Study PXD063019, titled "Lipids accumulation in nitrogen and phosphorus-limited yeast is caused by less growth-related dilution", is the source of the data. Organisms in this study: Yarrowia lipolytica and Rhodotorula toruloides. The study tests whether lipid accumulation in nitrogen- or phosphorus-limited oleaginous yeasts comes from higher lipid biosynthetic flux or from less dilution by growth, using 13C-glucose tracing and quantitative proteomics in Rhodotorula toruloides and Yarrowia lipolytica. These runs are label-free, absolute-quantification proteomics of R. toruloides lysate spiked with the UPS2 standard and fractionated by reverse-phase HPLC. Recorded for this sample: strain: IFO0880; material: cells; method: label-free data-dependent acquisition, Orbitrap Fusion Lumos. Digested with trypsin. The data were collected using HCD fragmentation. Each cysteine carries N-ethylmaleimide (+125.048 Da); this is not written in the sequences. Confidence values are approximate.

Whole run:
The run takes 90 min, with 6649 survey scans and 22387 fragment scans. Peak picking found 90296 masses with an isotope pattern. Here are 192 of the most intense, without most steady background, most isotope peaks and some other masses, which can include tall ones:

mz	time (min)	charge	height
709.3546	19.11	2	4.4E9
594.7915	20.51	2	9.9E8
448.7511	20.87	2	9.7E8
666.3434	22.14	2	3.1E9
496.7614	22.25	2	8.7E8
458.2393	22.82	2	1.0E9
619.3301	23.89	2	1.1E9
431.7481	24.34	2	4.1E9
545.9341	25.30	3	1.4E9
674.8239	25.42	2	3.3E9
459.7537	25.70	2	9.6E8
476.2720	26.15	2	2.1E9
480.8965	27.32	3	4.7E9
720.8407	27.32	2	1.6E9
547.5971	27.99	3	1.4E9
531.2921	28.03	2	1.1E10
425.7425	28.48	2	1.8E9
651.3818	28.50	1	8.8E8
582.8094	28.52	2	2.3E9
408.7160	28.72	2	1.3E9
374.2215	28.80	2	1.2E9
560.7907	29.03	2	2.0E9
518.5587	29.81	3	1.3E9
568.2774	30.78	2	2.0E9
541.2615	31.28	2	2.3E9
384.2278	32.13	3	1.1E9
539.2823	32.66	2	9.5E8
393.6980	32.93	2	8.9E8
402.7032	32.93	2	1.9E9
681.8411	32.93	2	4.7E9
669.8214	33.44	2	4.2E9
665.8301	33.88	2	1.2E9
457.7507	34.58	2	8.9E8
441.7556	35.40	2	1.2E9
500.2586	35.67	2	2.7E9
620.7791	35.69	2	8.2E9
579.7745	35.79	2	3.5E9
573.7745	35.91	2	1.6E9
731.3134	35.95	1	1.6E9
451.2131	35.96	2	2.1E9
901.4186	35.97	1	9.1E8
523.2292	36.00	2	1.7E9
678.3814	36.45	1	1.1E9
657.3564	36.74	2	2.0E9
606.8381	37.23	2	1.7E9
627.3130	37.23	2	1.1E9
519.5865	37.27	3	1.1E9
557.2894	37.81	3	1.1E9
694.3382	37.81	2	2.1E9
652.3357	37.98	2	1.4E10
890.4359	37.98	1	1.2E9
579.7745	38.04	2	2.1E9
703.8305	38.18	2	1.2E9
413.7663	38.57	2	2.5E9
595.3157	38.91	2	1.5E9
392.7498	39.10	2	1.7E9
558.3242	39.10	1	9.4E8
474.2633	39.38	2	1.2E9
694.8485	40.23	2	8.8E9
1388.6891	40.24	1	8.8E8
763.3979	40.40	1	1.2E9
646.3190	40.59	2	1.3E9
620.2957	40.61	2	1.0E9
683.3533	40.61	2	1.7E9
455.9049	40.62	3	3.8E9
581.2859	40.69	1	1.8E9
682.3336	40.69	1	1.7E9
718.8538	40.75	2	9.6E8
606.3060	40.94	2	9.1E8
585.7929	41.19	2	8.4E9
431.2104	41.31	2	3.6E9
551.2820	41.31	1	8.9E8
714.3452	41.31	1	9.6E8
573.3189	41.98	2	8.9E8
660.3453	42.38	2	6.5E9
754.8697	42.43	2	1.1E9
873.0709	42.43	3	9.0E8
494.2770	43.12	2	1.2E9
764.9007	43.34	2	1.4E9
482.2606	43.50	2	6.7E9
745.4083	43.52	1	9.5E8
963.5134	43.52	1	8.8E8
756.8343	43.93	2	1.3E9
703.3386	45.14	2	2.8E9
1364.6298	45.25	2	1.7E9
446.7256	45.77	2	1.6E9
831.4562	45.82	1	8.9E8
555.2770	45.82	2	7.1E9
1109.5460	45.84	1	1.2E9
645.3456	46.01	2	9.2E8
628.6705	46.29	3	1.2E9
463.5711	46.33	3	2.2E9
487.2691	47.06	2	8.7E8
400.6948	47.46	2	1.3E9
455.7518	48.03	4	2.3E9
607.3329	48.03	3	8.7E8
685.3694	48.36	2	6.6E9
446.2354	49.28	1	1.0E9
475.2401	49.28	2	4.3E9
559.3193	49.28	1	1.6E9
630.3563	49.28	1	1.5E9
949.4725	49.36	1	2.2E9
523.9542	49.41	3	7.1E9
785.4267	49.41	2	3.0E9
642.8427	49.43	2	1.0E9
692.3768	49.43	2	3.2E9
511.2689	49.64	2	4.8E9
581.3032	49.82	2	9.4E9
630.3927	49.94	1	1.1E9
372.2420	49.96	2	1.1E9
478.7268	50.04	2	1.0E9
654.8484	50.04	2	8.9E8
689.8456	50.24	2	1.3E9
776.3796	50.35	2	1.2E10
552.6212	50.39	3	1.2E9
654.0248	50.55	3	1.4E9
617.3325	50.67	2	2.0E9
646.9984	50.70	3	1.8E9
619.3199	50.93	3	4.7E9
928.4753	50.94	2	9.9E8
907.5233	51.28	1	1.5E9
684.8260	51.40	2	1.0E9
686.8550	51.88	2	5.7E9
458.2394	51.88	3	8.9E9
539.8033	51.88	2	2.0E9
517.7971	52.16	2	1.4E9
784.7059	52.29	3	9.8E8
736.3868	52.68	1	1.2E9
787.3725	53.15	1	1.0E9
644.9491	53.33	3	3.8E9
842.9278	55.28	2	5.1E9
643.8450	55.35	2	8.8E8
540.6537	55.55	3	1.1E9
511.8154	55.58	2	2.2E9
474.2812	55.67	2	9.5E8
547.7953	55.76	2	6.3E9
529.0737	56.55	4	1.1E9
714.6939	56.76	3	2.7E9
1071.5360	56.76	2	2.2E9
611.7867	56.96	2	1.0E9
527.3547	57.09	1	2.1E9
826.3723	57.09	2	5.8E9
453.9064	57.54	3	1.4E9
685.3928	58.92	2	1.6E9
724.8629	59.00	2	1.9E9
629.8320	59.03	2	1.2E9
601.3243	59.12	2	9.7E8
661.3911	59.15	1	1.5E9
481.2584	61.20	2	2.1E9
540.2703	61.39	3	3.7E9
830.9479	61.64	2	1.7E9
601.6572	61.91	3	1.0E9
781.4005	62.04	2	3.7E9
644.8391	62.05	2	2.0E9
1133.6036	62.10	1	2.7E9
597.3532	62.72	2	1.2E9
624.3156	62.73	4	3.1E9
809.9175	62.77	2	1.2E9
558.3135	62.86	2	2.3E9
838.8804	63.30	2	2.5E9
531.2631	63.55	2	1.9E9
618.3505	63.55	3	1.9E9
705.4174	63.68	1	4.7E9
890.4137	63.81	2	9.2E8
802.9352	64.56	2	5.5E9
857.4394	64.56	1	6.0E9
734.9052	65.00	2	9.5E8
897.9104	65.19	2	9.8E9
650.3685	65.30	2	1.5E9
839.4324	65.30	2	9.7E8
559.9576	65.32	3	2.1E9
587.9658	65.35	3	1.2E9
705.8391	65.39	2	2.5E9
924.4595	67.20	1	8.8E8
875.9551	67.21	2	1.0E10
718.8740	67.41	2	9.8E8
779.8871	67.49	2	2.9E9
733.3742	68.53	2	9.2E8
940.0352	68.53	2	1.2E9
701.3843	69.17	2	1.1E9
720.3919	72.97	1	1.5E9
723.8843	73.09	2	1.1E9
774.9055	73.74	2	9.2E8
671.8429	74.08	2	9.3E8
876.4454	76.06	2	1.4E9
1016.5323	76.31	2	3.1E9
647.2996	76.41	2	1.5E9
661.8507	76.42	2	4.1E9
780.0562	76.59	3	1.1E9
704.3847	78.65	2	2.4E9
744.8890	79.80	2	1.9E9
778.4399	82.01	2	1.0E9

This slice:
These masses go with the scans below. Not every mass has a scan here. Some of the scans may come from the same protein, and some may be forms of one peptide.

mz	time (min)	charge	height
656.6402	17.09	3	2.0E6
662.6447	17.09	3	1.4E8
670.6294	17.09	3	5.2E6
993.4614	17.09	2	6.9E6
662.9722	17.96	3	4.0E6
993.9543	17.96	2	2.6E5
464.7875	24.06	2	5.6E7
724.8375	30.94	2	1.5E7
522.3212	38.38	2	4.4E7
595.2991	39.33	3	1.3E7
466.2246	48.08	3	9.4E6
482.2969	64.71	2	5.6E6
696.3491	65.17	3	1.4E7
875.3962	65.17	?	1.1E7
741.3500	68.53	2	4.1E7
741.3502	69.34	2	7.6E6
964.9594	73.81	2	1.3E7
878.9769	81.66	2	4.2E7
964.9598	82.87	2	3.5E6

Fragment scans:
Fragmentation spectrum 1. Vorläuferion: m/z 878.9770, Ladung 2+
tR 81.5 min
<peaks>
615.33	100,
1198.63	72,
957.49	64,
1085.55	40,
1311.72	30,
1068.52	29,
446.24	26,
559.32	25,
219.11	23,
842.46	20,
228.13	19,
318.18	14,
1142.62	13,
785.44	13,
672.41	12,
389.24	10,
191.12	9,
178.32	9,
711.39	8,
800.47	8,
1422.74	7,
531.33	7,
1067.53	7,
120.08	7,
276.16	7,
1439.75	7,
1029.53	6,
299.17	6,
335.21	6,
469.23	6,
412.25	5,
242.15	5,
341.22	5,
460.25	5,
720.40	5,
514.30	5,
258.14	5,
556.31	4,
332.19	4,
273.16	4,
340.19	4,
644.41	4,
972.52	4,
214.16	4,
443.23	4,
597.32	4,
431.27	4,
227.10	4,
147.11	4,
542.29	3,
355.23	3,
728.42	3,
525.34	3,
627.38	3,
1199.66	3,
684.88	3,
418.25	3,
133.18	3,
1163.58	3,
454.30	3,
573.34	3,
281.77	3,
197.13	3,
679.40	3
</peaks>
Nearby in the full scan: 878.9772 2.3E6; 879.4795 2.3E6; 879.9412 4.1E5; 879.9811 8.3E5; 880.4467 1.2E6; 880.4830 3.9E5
Peaks accounted for:
immonium F: 120.08
y1: 147.11
a2: 191.12
internal QI-CO: 214.16
b2: 219.11
internal PE: 227.10
internal VQ: 228.13
internal QI: 242.15
y2-H2O: 258.14
y2: 276.16
internal AVQ: 299.17
b3: 318.18
internal IPE: 340.19
internal VQI: 341.22
internal QIL: 355.23
y3: 389.24
internal AVQI: 412.25
b4: 446.24
internal VQIL: 454.30
internal PELE: 469.23
a5: 531.33
b5-NH3: 542.29
b5: 559.32
y5-H2O: 597.32
y5: 615.33
b6: 672.41
y6-NH3: 711.39
y13 2+: 720.40
y6: 728.42
y7: 785.44
b7: 800.47
y8: 842.46
y9: 957.49
b9: 972.52
b10: 1029.53
y10-H2O: 1067.53
y10-NH3: 1068.52
y10: 1085.55
b11: 1142.62
y11: 1198.63
y12: 1311.72
y13-NH3: 1422.74
Proposed peptide: FAVQILQN(deam)GGIPELEK [very strong]
Source protein: BY PROTMAP: gi|472586165|gb|EMS23693.1| transcription factor (Snd1/p100) [Rhodosporidium toruloides NP11] gi|647397749|emb|CDR40985.1| RHTO0S05e10352g1_1 [Rhodosporidium toruloides] (FGENESH: predicted gene_12.290, A0A0K3CKV6)

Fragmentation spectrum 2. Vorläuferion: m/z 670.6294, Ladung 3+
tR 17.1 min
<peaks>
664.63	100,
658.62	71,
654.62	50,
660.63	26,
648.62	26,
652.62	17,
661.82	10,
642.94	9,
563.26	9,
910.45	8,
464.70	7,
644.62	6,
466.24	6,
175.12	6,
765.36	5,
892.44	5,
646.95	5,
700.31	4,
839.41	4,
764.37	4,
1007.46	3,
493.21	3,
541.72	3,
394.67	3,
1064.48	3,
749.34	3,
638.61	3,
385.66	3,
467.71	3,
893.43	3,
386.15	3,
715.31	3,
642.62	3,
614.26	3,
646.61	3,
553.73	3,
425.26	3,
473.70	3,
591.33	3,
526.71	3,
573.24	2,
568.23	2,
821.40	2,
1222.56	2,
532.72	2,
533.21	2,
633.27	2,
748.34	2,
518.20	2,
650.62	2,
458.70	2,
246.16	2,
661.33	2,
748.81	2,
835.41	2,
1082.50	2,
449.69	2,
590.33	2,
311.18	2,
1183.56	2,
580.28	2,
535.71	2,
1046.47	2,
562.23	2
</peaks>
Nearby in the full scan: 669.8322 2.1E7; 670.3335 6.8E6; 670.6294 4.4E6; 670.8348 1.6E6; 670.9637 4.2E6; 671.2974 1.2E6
Peaks accounted for: no ion series assigned
Proposed peptide: unknown

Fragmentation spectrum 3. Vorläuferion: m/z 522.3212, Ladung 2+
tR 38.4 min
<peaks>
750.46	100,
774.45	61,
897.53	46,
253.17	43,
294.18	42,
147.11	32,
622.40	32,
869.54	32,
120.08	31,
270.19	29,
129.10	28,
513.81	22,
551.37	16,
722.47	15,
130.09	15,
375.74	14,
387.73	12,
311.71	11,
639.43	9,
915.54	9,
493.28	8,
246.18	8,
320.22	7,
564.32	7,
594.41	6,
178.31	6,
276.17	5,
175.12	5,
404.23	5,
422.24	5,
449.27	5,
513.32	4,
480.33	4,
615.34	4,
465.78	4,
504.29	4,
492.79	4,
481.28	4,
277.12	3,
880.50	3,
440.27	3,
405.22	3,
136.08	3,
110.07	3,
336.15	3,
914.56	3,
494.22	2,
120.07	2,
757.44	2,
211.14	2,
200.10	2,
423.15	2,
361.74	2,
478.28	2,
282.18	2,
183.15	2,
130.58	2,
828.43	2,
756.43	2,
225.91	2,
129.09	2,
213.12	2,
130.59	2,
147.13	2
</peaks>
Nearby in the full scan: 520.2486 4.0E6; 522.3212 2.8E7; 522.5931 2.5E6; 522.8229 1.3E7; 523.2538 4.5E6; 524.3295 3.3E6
Peaks accounted for:
immonium F: 120.08
y1-H2O: 129.10
y1-NH3: 130.09
y1: 147.11
internal PL-CO: 183.15
internal AQ: 200.10
internal PL: 211.14
b2-NH3: 253.17
b2: 270.19
y2-H2O: 276.17
internal PLA: 282.18
y2: 294.18
b6 2+: 311.71
b7 2+: 375.74
y7 2+: 387.73
y3-H2O: 404.23
y3-NH3: 405.22
y3: 422.24
b8-H2O 2+: 440.27
b8 2+: 449.27
y8 2+: 465.78
b4: 480.33
internal PLAAQ: 481.28
y4: 493.28
parent-H2O 2+: 513.32
parent-NH3 2+: 513.81
b5: 551.37
y5: 564.32
a6: 594.41
b6: 622.40
a7: 722.47
b7: 750.46
y7: 774.45
a8: 869.54
b8-NH3: 880.50
b8: 897.53
Proposed peptide: LRPLAAQFK [very strong]
Source protein: BY PROTMAP: gi|472586165|gb|EMS23693.1| transcription factor (Snd1/p100) [Rhodosporidium toruloides NP11] gi|647397749|emb|CDR40985.1| RHTO0S05e10352g1_1 [Rhodosporidium toruloides] (FGENESH: predicted gene_12.290, A0A0K3CKV6)

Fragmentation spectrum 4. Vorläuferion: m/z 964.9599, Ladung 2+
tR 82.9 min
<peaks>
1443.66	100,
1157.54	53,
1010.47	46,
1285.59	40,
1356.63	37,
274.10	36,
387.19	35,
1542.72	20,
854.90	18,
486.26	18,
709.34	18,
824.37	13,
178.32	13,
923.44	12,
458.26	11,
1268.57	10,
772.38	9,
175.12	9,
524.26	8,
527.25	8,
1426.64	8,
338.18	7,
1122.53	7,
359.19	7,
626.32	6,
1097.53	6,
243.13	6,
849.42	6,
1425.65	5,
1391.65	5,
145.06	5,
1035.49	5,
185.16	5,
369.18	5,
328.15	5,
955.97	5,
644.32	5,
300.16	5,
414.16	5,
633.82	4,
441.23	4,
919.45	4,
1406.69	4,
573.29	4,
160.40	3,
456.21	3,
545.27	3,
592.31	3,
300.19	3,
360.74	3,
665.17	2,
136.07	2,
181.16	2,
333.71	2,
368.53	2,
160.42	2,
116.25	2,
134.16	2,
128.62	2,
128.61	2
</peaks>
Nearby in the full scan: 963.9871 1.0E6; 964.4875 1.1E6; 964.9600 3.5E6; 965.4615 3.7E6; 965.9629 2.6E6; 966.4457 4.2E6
Peaks accounted for:
immonium Y: 136.07
b2: 145.06
y1: 175.12
internal EL: 243.13
b3: 274.10
internal GEL: 300.16
internal LVS: 300.19
y2: 338.18
a4: 359.19
b4-H2O: 369.18
b4: 387.19
a5: 458.26
b5: 486.26
y3: 524.26
b6: 573.29
b7-H2O: 626.32
b7: 644.32
y5: 709.34
b8: 772.38
y6: 824.37
b9: 919.45
y7: 923.44
y8: 1010.47
y9: 1157.54
y10-NH3: 1268.57
y10: 1285.59
y11: 1356.63
y12-H2O: 1425.65
y12-NH3: 1426.64
y12: 1443.66
y13: 1542.72
Proposed peptide: SGELVSAQFSVDNAWYR [very strong]
Source protein: BY PROTMAP: gi|472586165|gb|EMS23693.1| transcription factor (Snd1/p100) [Rhodosporidium toruloides NP11] gi|647397749|emb|CDR40985.1| RHTO0S05e10352g1_1 [Rhodosporidium toruloides] (FGENESH: predicted gene_12.290, A0A0K3CKV6)

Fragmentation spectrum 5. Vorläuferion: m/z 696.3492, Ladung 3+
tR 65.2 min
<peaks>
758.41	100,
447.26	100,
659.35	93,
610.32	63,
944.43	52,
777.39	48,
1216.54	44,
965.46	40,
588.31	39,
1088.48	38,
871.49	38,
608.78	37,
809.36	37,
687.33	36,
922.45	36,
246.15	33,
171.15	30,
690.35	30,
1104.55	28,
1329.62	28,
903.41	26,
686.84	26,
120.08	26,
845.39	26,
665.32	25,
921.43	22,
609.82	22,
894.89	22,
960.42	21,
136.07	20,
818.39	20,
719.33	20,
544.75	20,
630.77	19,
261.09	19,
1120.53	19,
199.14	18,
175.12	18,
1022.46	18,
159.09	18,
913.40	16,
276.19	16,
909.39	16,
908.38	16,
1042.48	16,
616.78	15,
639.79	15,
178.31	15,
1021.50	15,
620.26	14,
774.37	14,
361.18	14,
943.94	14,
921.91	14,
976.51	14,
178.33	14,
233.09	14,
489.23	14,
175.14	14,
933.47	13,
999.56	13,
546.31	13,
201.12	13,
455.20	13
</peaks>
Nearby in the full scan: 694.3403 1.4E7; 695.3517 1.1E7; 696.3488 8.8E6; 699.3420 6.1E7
Peaks accounted for:
immonium F: 120.08
y1: 175.12
y2: 246.15
y3: 361.18
b8 2+: 544.75
b4: 546.31
y5: 588.31
b9 2+: 608.78
y6: 659.35
b10 2+: 665.32
parent-H2O 3+: 690.35
y7: 758.41
b5: 774.37
y8: 871.49
b6: 903.41
b15 2+: 921.43
b7: 960.42
y9: 999.56
b8: 1088.48
b9: 1216.54
b10: 1329.62
Proposed peptide: FREICEGQQLVANIDAR [very strong]
Source protein: BY PROTMAP: gi|472586165|gb|EMS23693.1| transcription factor (Snd1/p100) [Rhodosporidium toruloides NP11] gi|647397749|emb|CDR40985.1| RHTO0S05e10352g1_1 [Rhodosporidium toruloides] (FGENESH: predicted gene_12.290, A0A0K3CKV6)

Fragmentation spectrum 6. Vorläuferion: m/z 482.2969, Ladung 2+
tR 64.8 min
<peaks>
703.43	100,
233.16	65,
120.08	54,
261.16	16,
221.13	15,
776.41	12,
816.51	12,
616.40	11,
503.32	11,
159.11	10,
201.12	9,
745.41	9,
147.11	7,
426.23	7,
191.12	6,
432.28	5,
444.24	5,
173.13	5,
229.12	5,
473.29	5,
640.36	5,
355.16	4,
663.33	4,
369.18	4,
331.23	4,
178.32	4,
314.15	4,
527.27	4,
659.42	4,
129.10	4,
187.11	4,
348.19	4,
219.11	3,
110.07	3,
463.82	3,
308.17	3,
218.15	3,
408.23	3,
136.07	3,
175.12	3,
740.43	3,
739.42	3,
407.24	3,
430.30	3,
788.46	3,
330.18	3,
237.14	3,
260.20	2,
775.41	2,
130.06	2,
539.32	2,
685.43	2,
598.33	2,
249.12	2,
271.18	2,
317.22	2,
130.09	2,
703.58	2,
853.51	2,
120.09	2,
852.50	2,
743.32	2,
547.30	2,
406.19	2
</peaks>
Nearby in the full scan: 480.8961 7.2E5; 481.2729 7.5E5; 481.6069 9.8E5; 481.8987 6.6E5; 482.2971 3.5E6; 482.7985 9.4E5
Peaks accounted for:
immonium F: 120.08
y1-H2O: 129.10
y1-NH3: 130.09
y1: 147.11
internal LS-CO: 173.13
internal LS: 201.12
a2: 233.16
y2: 260.20
b2: 261.16
b3-H2O: 330.18
y3: 331.23
b3: 348.19
y4: 432.28
parent-H2O 2+: 473.29
y5: 503.32
y6: 616.40
y7-H2O: 685.43
y7: 703.43
y8: 816.51
Proposed peptide: FLSIATAIK [very strong]
Source protein: BY PROTMAP: gi|472586995|gb|EMS24494.1| differentiation regulator, Nrd1 [Rhodosporidium toruloides NP11] gi|647394820|emb|CDR36054.1| RHTO0S01e13190g1_1 [Rhodosporidium toruloides] (FGENESH: predicted gene_2.321, A0A0K3CDQ9)

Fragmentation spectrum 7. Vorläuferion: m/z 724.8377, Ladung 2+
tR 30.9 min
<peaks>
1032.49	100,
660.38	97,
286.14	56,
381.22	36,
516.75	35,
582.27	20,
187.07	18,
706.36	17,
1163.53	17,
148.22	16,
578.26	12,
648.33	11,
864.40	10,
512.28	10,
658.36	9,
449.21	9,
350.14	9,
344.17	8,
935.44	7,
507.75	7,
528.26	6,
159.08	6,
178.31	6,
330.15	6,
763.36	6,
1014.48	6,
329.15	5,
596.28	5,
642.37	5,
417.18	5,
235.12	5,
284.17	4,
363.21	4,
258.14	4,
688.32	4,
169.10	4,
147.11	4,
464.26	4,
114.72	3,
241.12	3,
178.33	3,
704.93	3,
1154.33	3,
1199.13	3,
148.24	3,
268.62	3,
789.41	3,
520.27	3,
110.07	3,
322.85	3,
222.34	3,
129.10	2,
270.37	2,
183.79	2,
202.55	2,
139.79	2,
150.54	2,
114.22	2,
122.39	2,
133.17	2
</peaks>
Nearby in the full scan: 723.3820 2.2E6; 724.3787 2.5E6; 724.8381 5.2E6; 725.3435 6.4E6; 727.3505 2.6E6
Peaks accounted for:
y1-H2O: 129.10
y1: 147.11
a2: 159.08
internal PA: 169.10
b2: 187.07
a3: 258.14
b3: 286.14
b4: 417.18
y12-H2O 2+: 507.75
y12 2+: 516.75
y6: 520.27
y13 2+: 582.27
y8: 648.33
y9: 763.36
y10: 864.40
y11: 935.44
y12-H2O: 1014.48
y12: 1032.49
y13: 1163.53
Proposed peptide: DAVMPATN(deam)GAGSSAAK [very strong]
Source protein: BY PROTMAP: gi|472586165|gb|EMS23693.1| transcription factor (Snd1/p100) [Rhodosporidium toruloides NP11] gi|647397749|emb|CDR40985.1| RHTO0S05e10352g1_1 [Rhodosporidium toruloides] (FGENESH: predicted gene_12.290, A0A0K3CKV6)

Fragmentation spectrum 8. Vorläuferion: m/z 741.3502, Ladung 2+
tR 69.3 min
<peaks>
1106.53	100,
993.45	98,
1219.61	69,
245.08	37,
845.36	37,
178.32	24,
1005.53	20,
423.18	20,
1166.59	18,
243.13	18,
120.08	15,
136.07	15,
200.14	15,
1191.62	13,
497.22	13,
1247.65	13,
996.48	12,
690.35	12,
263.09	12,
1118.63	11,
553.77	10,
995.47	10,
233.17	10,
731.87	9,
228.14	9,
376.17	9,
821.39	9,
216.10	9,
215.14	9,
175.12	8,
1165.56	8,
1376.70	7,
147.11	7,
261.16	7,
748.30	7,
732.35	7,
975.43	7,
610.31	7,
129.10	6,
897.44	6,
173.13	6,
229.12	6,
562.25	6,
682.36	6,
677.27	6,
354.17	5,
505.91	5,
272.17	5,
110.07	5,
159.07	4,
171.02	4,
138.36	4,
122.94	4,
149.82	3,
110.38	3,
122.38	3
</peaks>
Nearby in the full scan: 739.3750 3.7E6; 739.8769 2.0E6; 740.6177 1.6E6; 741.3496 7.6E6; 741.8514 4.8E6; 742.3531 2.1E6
Peaks accounted for:
immonium Y: 136.07
internal LE-CO: 215.14
internal DI: 229.12
internal LE: 243.13
y2-H2O: 245.08
y2: 263.09
y3: 376.17
b9 2+: 497.22
b10 2+: 553.77
b11 2+: 610.31
b6: 690.35
parent-H2O 2+: 732.35
b7: 821.39
b9-H2O: 975.43
b9: 993.45
b10: 1106.53
a11: 1191.62
b11: 1219.61
Proposed peptide: RLGAYEMGDILED [strong]
Source protein: BY PROTMAP: gi|472586165|gb|EMS23693.1| transcription factor (Snd1/p100) [Rhodosporidium toruloides NP11] gi|647397749|emb|CDR40985.1| RHTO0S05e10352g1_1 [Rhodosporidium toruloides] (FGENESH: predicted gene_12.290, A0A0K3CKV6)

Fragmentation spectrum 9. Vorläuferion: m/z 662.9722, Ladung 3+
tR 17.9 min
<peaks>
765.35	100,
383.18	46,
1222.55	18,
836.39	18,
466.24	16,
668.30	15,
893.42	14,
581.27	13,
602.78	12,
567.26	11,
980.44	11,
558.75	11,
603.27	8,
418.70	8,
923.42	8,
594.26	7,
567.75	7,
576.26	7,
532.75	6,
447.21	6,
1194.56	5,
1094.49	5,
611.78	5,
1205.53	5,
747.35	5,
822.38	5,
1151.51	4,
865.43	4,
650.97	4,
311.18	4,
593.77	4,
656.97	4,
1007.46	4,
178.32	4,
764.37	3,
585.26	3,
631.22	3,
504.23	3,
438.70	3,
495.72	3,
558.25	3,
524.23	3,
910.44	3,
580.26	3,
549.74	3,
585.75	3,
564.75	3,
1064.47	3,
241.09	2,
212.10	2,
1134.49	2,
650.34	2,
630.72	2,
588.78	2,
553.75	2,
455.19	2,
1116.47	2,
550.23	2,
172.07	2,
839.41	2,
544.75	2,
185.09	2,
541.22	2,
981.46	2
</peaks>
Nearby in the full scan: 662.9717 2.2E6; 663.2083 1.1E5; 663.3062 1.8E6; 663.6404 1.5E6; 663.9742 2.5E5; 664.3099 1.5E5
Peaks accounted for:
internal NG: 172.07
internal PS: 185.09
internal PN: 212.10
b3: 311.18
b7 2+: 383.18
y8 2+: 418.70
b9-NH3 2+: 438.70
b9 2+: 447.21
internal PNQD: 455.19
y4: 466.24
b10-NH3 2+: 495.72
b10 2+: 504.23
b11-NH3 2+: 524.23
b11 2+: 532.75
b12-H2O 2+: 567.26
b12-NH3 2+: 567.75
b12 2+: 576.26
y5: 581.27
b13-H2O 2+: 602.78
b13-NH3 2+: 603.27
b13 2+: 611.78
b6: 650.34
parent-H2O 3+: 656.97
y6: 668.30
b7-H2O: 747.35
b7: 765.35
b8: 822.38
y8: 836.39
a9: 865.43
b9: 893.42
y9: 923.42
y10: 980.44
b10: 1007.46
b11: 1064.47
y11: 1094.49
b12-NH3: 1134.49
b12: 1151.51
a13: 1194.56
b13-NH3: 1205.53
b13: 1222.55
Proposed peptide: GPRPNQDGANGSAPSN(deam)GYAR [very strong]
Source protein: BY PROTMAP: gi|472586995|gb|EMS24494.1| differentiation regulator, Nrd1 [Rhodosporidium toruloides NP11] gi|647394820|emb|CDR36054.1| RHTO0S01e13190g1_1 [Rhodosporidium toruloides] (FGENESH: predicted gene_2.321, A0A0K3CDQ9)

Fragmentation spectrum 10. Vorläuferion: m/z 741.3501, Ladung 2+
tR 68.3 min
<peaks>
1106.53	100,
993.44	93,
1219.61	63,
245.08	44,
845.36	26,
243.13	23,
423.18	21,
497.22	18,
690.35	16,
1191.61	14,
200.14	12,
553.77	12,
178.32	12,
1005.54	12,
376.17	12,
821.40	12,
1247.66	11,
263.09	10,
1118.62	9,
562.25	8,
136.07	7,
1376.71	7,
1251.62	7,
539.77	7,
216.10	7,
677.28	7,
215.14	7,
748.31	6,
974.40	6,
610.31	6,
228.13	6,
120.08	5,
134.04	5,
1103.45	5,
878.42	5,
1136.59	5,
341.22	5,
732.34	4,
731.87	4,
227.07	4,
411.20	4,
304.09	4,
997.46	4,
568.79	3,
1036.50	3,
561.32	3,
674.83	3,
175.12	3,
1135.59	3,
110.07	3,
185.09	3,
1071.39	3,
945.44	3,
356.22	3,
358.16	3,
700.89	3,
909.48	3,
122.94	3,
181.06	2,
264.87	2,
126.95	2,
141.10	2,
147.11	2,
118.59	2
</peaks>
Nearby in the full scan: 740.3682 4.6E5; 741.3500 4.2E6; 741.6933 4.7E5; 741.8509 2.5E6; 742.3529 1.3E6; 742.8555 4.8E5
The same precursor as scan 8. Recurring here: scan 8's b9, b9 2+, b10, b10 2+, b11, b11 2+, y2 and y3.
Peaks accounted for:
y1: 134.04
immonium Y: 136.07
internal LE-CO: 215.14
internal LE: 243.13
y2-H2O: 245.08
y2: 263.09
internal MGD: 304.09
internal ILE: 356.22
y3-H2O: 358.16
y3: 376.17
b7 2+: 411.20
b9 2+: 497.22
b10 2+: 553.77
b5: 561.32
b11 2+: 610.31
b12 2+: 674.83
b6: 690.35
parent-H2O 2+: 732.34
b7: 821.40
b8: 878.42
b9: 993.44
b10: 1106.53
a11: 1191.61
b11: 1219.61
Proposed peptide: RLGAYEMGDILED [very strong]
Source protein: BY PROTMAP: gi|472586165|gb|EMS23693.1| transcription factor (Snd1/p100) [Rhodosporidium toruloides NP11] gi|647397749|emb|CDR40985.1| RHTO0S05e10352g1_1 [Rhodosporidium toruloides] (FGENESH: predicted gene_12.290, A0A0K3CKV6)

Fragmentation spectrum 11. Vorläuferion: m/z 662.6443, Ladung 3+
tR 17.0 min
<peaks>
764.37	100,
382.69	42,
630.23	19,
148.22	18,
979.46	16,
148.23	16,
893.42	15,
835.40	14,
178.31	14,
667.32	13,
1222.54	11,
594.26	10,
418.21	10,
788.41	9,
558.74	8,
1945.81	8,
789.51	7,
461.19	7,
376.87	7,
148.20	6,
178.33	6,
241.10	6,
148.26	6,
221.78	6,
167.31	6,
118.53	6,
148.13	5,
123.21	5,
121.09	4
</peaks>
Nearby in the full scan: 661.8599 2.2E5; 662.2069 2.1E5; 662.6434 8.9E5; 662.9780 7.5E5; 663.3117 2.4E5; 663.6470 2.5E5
Relative to scan 9, this peptide measures about 0.98 Da lighter. Recurring here: that scan's b9 and b13. Shifted by that mass, divided by the ion's charge: that scan's y6 to 667.32, y8 to 835.40, y8 2+ to 418.21, y10 to 979.46.
Peaks accounted for:
y7 2+: 382.69
y8 2+: 418.21
y6: 667.32
y7: 764.37
y8: 835.40
b9: 893.42
y10: 979.46
b13: 1222.54
Proposed peptide: GPRPNQDGANGSAPSNGYAR [strong]
Source protein: BY PROTMAP: gi|472586995|gb|EMS24494.1| differentiation regulator, Nrd1 [Rhodosporidium toruloides NP11] gi|647394820|emb|CDR36054.1| RHTO0S01e13190g1_1 [Rhodosporidium toruloides] (FGENESH: predicted gene_2.321, A0A0K3CDQ9)

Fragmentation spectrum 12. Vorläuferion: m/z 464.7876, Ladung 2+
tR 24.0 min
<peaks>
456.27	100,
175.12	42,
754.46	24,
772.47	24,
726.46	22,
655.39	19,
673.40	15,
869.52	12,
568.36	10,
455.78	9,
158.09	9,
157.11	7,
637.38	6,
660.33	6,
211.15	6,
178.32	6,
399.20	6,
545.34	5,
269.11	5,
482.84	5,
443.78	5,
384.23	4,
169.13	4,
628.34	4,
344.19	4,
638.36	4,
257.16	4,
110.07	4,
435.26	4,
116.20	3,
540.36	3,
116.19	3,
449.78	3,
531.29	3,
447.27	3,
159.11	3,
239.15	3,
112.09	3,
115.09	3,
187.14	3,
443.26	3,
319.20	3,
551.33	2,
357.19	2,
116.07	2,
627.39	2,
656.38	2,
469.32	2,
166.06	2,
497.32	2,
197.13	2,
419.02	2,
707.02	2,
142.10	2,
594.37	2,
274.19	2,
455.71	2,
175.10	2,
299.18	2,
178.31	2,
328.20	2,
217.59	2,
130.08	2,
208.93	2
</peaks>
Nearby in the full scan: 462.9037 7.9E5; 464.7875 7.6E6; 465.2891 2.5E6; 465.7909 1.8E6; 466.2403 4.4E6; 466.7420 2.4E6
Peaks accounted for:
immonium R-NH3: 112.09
y1-H2O: 157.11
y1-NH3: 158.09
y1: 175.12
b2-NH3: 239.15
y2-NH3: 257.16
y2: 274.19
b6-H2O 2+: 319.20
b6 2+: 328.20
y3-NH3: 344.19
b3: 384.23
parent-H2O 2+: 455.78
parent-NH3 2+: 456.27
a4: 469.32
b4: 497.32
a5: 540.36
y5: 545.34
b5-NH3: 551.33
b5: 568.36
a6: 627.39
b6-H2O: 637.38
b6-NH3: 638.36
b6: 655.39
y6: 673.40
a7: 726.46
b7: 754.46
y7: 772.47
Proposed peptide: RVQLASVR [very strong]
Source protein: BY PROTMAP: gi|472586165|gb|EMS23693.1| transcription factor (Snd1/p100) [Rhodosporidium toruloides NP11] gi|647397749|emb|CDR40985.1| RHTO0S05e10352g1_1 [Rhodosporidium toruloides] (FGENESH: predicted gene_12.290, A0A0K3CKV6)

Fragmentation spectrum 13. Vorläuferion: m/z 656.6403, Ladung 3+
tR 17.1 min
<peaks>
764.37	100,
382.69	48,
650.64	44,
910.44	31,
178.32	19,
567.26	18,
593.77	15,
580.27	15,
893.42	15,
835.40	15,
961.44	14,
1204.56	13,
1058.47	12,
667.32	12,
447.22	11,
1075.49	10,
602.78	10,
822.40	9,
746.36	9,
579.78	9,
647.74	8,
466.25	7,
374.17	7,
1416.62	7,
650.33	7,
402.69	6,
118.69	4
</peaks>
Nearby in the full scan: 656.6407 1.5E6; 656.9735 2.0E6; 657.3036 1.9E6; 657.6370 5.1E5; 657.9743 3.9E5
Peaks accounted for:
y7-NH3 2+: 374.17
y7 2+: 382.69
b8-H2O 2+: 402.69
b9 2+: 447.22
y4: 466.25
b12 2+: 567.26
b13-H2O 2+: 593.77
b13 2+: 602.78
b6: 650.33
parent-H2O 3+: 650.64
y6: 667.32
y7-H2O: 746.36
y7: 764.37
b8: 822.40
y8: 835.40
b9: 893.42
y10: 961.44
y11-NH3: 1058.47
y11: 1075.49
b13: 1204.56
Proposed peptide: GPRPNQDGANGS(-h2o)APSNGYAR [weak]
Source protein: BY PROTMAP: gi|472586995|gb|EMS24494.1| differentiation regulator, Nrd1 [Rhodosporidium toruloides NP11] gi|647394820|emb|CDR36054.1| RHTO0S01e13190g1_1 [Rhodosporidium toruloides] (FGENESH: predicted gene_2.321, A0A0K3CDQ9), if the peptide is right

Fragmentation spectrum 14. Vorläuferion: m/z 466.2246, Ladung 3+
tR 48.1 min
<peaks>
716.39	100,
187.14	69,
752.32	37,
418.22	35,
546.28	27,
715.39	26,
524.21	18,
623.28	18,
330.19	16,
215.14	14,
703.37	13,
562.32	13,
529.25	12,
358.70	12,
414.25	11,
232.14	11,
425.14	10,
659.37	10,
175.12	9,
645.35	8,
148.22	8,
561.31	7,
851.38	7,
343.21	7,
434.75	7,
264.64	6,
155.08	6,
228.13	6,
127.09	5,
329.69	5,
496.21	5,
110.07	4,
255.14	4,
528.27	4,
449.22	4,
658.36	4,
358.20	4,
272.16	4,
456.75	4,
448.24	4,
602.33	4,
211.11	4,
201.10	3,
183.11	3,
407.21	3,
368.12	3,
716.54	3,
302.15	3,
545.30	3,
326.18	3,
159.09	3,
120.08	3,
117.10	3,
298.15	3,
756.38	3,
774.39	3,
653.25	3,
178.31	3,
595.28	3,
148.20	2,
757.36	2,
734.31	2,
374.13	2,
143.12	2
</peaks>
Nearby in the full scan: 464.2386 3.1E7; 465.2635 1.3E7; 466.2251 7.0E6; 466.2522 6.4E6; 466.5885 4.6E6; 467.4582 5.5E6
Peaks accounted for:
immonium H: 110.07
immonium W: 159.09
y1: 175.12
y3-NH3 2+: 201.10
y2: 232.14
b3: 368.12
y3: 418.22
b4: 425.14
a5: 496.21
b5: 524.21
y4-H2O: 528.27
y4-NH3: 529.25
y4: 546.28
a6: 595.28
b6: 623.28
y5: 645.35
b7-H2O: 734.31
b7: 752.32
y6-H2O: 756.38
y6-NH3: 757.36
y6: 774.39
b8: 851.38
Proposed peptide: DDHGVVEVQWGR [very strong]
Source protein: BAG domain-containing protein (AAT19DRAFT_13298, A0A2T0AE40)
Likely co-fragmented peptide: TIGPFAAPR (2+, m/z 465.26): b2 215.14, y3 343.21, y4 414.25, y5 561.31, y6 658.36, y7 715.39

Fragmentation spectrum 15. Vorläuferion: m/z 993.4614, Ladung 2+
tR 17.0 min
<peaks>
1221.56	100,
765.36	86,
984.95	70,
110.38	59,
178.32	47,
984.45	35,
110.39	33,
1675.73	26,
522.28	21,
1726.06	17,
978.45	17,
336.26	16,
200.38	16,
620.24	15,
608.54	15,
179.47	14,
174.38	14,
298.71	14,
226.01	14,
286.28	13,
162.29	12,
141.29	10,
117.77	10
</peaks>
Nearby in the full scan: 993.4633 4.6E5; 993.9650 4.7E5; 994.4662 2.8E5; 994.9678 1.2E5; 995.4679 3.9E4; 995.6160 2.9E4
Peaks accounted for:
b5: 522.28
b7: 765.36
parent-H2O 2+: 984.45
parent-NH3 2+: 984.95
y13: 1221.56
y17: 1675.73
Proposed peptide: GPRPNQDGANGSAPSNGYAR [weak]
Source protein: BY PROTMAP: gi|472586995|gb|EMS24494.1| differentiation regulator, Nrd1 [Rhodosporidium toruloides NP11] gi|647394820|emb|CDR36054.1| RHTO0S01e13190g1_1 [Rhodosporidium toruloides] (FGENESH: predicted gene_2.321, A0A0K3CDQ9), if the peptide is right

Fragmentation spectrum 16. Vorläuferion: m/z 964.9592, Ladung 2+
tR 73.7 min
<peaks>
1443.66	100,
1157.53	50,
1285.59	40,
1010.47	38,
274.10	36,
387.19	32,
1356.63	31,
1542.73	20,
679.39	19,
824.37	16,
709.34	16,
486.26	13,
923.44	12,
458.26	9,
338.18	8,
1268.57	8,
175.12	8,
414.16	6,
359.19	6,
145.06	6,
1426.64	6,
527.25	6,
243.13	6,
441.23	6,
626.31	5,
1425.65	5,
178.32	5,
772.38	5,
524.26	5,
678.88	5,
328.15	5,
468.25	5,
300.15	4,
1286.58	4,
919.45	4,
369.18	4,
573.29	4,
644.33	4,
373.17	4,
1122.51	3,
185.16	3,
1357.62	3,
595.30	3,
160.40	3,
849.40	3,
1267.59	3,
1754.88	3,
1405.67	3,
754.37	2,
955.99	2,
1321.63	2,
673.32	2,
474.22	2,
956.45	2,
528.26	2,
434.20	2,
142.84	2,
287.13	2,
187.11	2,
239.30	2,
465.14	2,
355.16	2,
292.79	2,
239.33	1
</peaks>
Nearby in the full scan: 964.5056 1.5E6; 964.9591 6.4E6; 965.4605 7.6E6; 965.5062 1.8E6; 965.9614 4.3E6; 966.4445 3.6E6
Same precursor as scan 4, but 9 min earlier. Shared peaks include that scan's y6, y7, y8, y9, y10, y11, y12 and y13.
Peaks accounted for:
b2: 145.06
y1: 175.12
internal VS: 187.11
internal EL: 243.13
b3: 274.10
internal SAQ: 287.13
internal GEL: 300.15
y2: 338.18
a4: 359.19
b4-H2O: 369.18
b4: 387.19
a5: 458.26
b5-H2O: 468.25
b5: 486.26
y3: 524.26
b6: 573.29
y4: 595.30
b7-H2O: 626.31
b7: 644.33
y5: 709.34
b8-H2O: 754.37
b8: 772.38
y6: 824.37
b9: 919.45
y7: 923.44
parent-NH3 2+: 956.45
y8: 1010.47
y9: 1157.53
y10-H2O: 1267.59
y10-NH3: 1268.57
y10: 1285.59
y11: 1356.63
y12-H2O: 1425.65
y12-NH3: 1426.64
y12: 1443.66
y13: 1542.73
Proposed peptide: SGELVSAQFSVDNAWYR [very strong]
Source protein: BY PROTMAP: gi|472586165|gb|EMS23693.1| transcription factor (Snd1/p100) [Rhodosporidium toruloides NP11] gi|647397749|emb|CDR40985.1| RHTO0S05e10352g1_1 [Rhodosporidium toruloides] (FGENESH: predicted gene_12.290, A0A0K3CKV6)

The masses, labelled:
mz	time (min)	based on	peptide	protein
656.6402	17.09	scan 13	GPRPNQDGANGS(-h2o)APSNGYAR (only a guess)	BY PROTMAP: gi|472586995|gb|EMS24494.1| differentiation regulator, Nrd1 [Rhodosporidium toruloides NP11] gi|647394820|emb|CDR36054.1| RHTO0S01e13190g1_1 [Rhodosporidium toruloides] (A0A0K3CDQ9), if the peptide is right
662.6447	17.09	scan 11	GPRPNQDGANGSAPSNGYAR	BY PROTMAP: gi|472586995|gb|EMS24494.1| differentiation regulator, Nrd1 [Rhodosporidium toruloides NP11] gi|647394820|emb|CDR36054.1| RHTO0S01e13190g1_1 [Rhodosporidium toruloides] (A0A0K3CDQ9)
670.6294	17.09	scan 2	not assigned	-
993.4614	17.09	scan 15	GPRPNQDGANGSAPSNGYAR (uncertain)	BY PROTMAP: gi|472586995|gb|EMS24494.1| differentiation regulator, Nrd1 [Rhodosporidium toruloides NP11] gi|647394820|emb|CDR36054.1| RHTO0S01e13190g1_1 [Rhodosporidium toruloides] (A0A0K3CDQ9), if the peptide is right
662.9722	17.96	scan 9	GPRPNQDGANGSAPSN(deam)GYAR	BY PROTMAP: gi|472586995|gb|EMS24494.1| differentiation regulator, Nrd1 [Rhodosporidium toruloides NP11] gi|647394820|emb|CDR36054.1| RHTO0S01e13190g1_1 [Rhodosporidium toruloides] (A0A0K3CDQ9)
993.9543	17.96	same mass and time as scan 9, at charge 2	GPRPNQDGANGSAPSN(deam)GYAR	BY PROTMAP: gi|472586995|gb|EMS24494.1| differentiation regulator, Nrd1 [Rhodosporidium toruloides NP11] gi|647394820|emb|CDR36054.1| RHTO0S01e13190g1_1 [Rhodosporidium toruloides] (A0A0K3CDQ9)
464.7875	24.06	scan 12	RVQLASVR	BY PROTMAP: gi|472586165|gb|EMS23693.1| transcription factor (Snd1/p100) [Rhodosporidium toruloides NP11] gi|647397749|emb|CDR40985.1| RHTO0S05e10352g1_1 [Rhodosporidium toruloides] (A0A0K3CKV6)
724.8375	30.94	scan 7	DAVMPATN(deam)GAGSSAAK	BY PROTMAP: gi|472586165|gb|EMS23693.1| transcription factor (Snd1/p100) [Rhodosporidium toruloides NP11] gi|647397749|emb|CDR40985.1| RHTO0S05e10352g1_1 [Rhodosporidium toruloides] (A0A0K3CKV6)
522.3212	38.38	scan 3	LRPLAAQFK	BY PROTMAP: gi|472586165|gb|EMS23693.1| transcription factor (Snd1/p100) [Rhodosporidium toruloides NP11] gi|647397749|emb|CDR40985.1| RHTO0S05e10352g1_1 [Rhodosporidium toruloides] (A0A0K3CKV6)
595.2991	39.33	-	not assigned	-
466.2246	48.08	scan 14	DDHGVVEVQWGR	BAG domain-containing protein (A0A2T0AE40)
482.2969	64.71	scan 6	FLSIATAIK	BY PROTMAP: gi|472586995|gb|EMS24494.1| differentiation regulator, Nrd1 [Rhodosporidium toruloides NP11] gi|647394820|emb|CDR36054.1| RHTO0S01e13190g1_1 [Rhodosporidium toruloides] (A0A0K3CDQ9)
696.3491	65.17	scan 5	FREICEGQQLVANIDAR	BY PROTMAP: gi|472586165|gb|EMS23693.1| transcription factor (Snd1/p100) [Rhodosporidium toruloides NP11] gi|647397749|emb|CDR40985.1| RHTO0S05e10352g1_1 [Rhodosporidium toruloides] (A0A0K3CKV6)
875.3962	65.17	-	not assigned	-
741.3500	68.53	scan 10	RLGAYEMGDILED	BY PROTMAP: gi|472586165|gb|EMS23693.1| transcription factor (Snd1/p100) [Rhodosporidium toruloides NP11] gi|647397749|emb|CDR40985.1| RHTO0S05e10352g1_1 [Rhodosporidium toruloides] (A0A0K3CKV6)
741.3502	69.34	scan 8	RLGAYEMGDILED	BY PROTMAP: gi|472586165|gb|EMS23693.1| transcription factor (Snd1/p100) [Rhodosporidium toruloides NP11] gi|647397749|emb|CDR40985.1| RHTO0S05e10352g1_1 [Rhodosporidium toruloides] (A0A0K3CKV6)
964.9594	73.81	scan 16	SGELVSAQFSVDNAWYR	BY PROTMAP: gi|472586165|gb|EMS23693.1| transcription factor (Snd1/p100) [Rhodosporidium toruloides NP11] gi|647397749|emb|CDR40985.1| RHTO0S05e10352g1_1 [Rhodosporidium toruloides] (A0A0K3CKV6)
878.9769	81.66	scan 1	FAVQILQN(deam)GGIPELEK	BY PROTMAP: gi|472586165|gb|EMS23693.1| transcription factor (Snd1/p100) [Rhodosporidium toruloides NP11] gi|647397749|emb|CDR40985.1| RHTO0S05e10352g1_1 [Rhodosporidium toruloides] (A0A0K3CKV6)
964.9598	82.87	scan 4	SGELVSAQFSVDNAWYR	BY PROTMAP: gi|472586165|gb|EMS23693.1| transcription factor (Snd1/p100) [Rhodosporidium toruloides NP11] gi|647397749|emb|CDR40985.1| RHTO0S05e10352g1_1 [Rhodosporidium toruloides] (A0A0K3CKV6)

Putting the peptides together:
- Scans 1, 3, 4, 5, 7, 8, 10, 12 and 16: 7 peptides of BY PROTMAP: gi|472586165|gb|EMS23693.1| transcription factor (Snd1/p100) [Rhodosporidium toruloides NP11] gi|647397749|emb|CDR40985.1| RHTO0S05e10352g1_1 [Rhodosporidium toruloides] (FGENESH: predicted gene_12.290, A0A0K3CKV6). These scans cover residues 362-377, 404-411, 718-733, 756-772, 803-811, 842-858 and 923-935 of its 935 residues.
- Scans 6, 9 and 11: 2 peptides of BY PROTMAP: gi|472586995|gb|EMS24494.1| differentiation regulator, Nrd1 [Rhodosporidium toruloides NP11] gi|647394820|emb|CDR36054.1| RHTO0S01e13190g1_1 [Rhodosporidium toruloides] (FGENESH: predicted gene_2.321, A0A0K3CDQ9). These scans cover residues 427-435 and 697-716 of its 777 residues. Scans 13 and 15 may belong here too.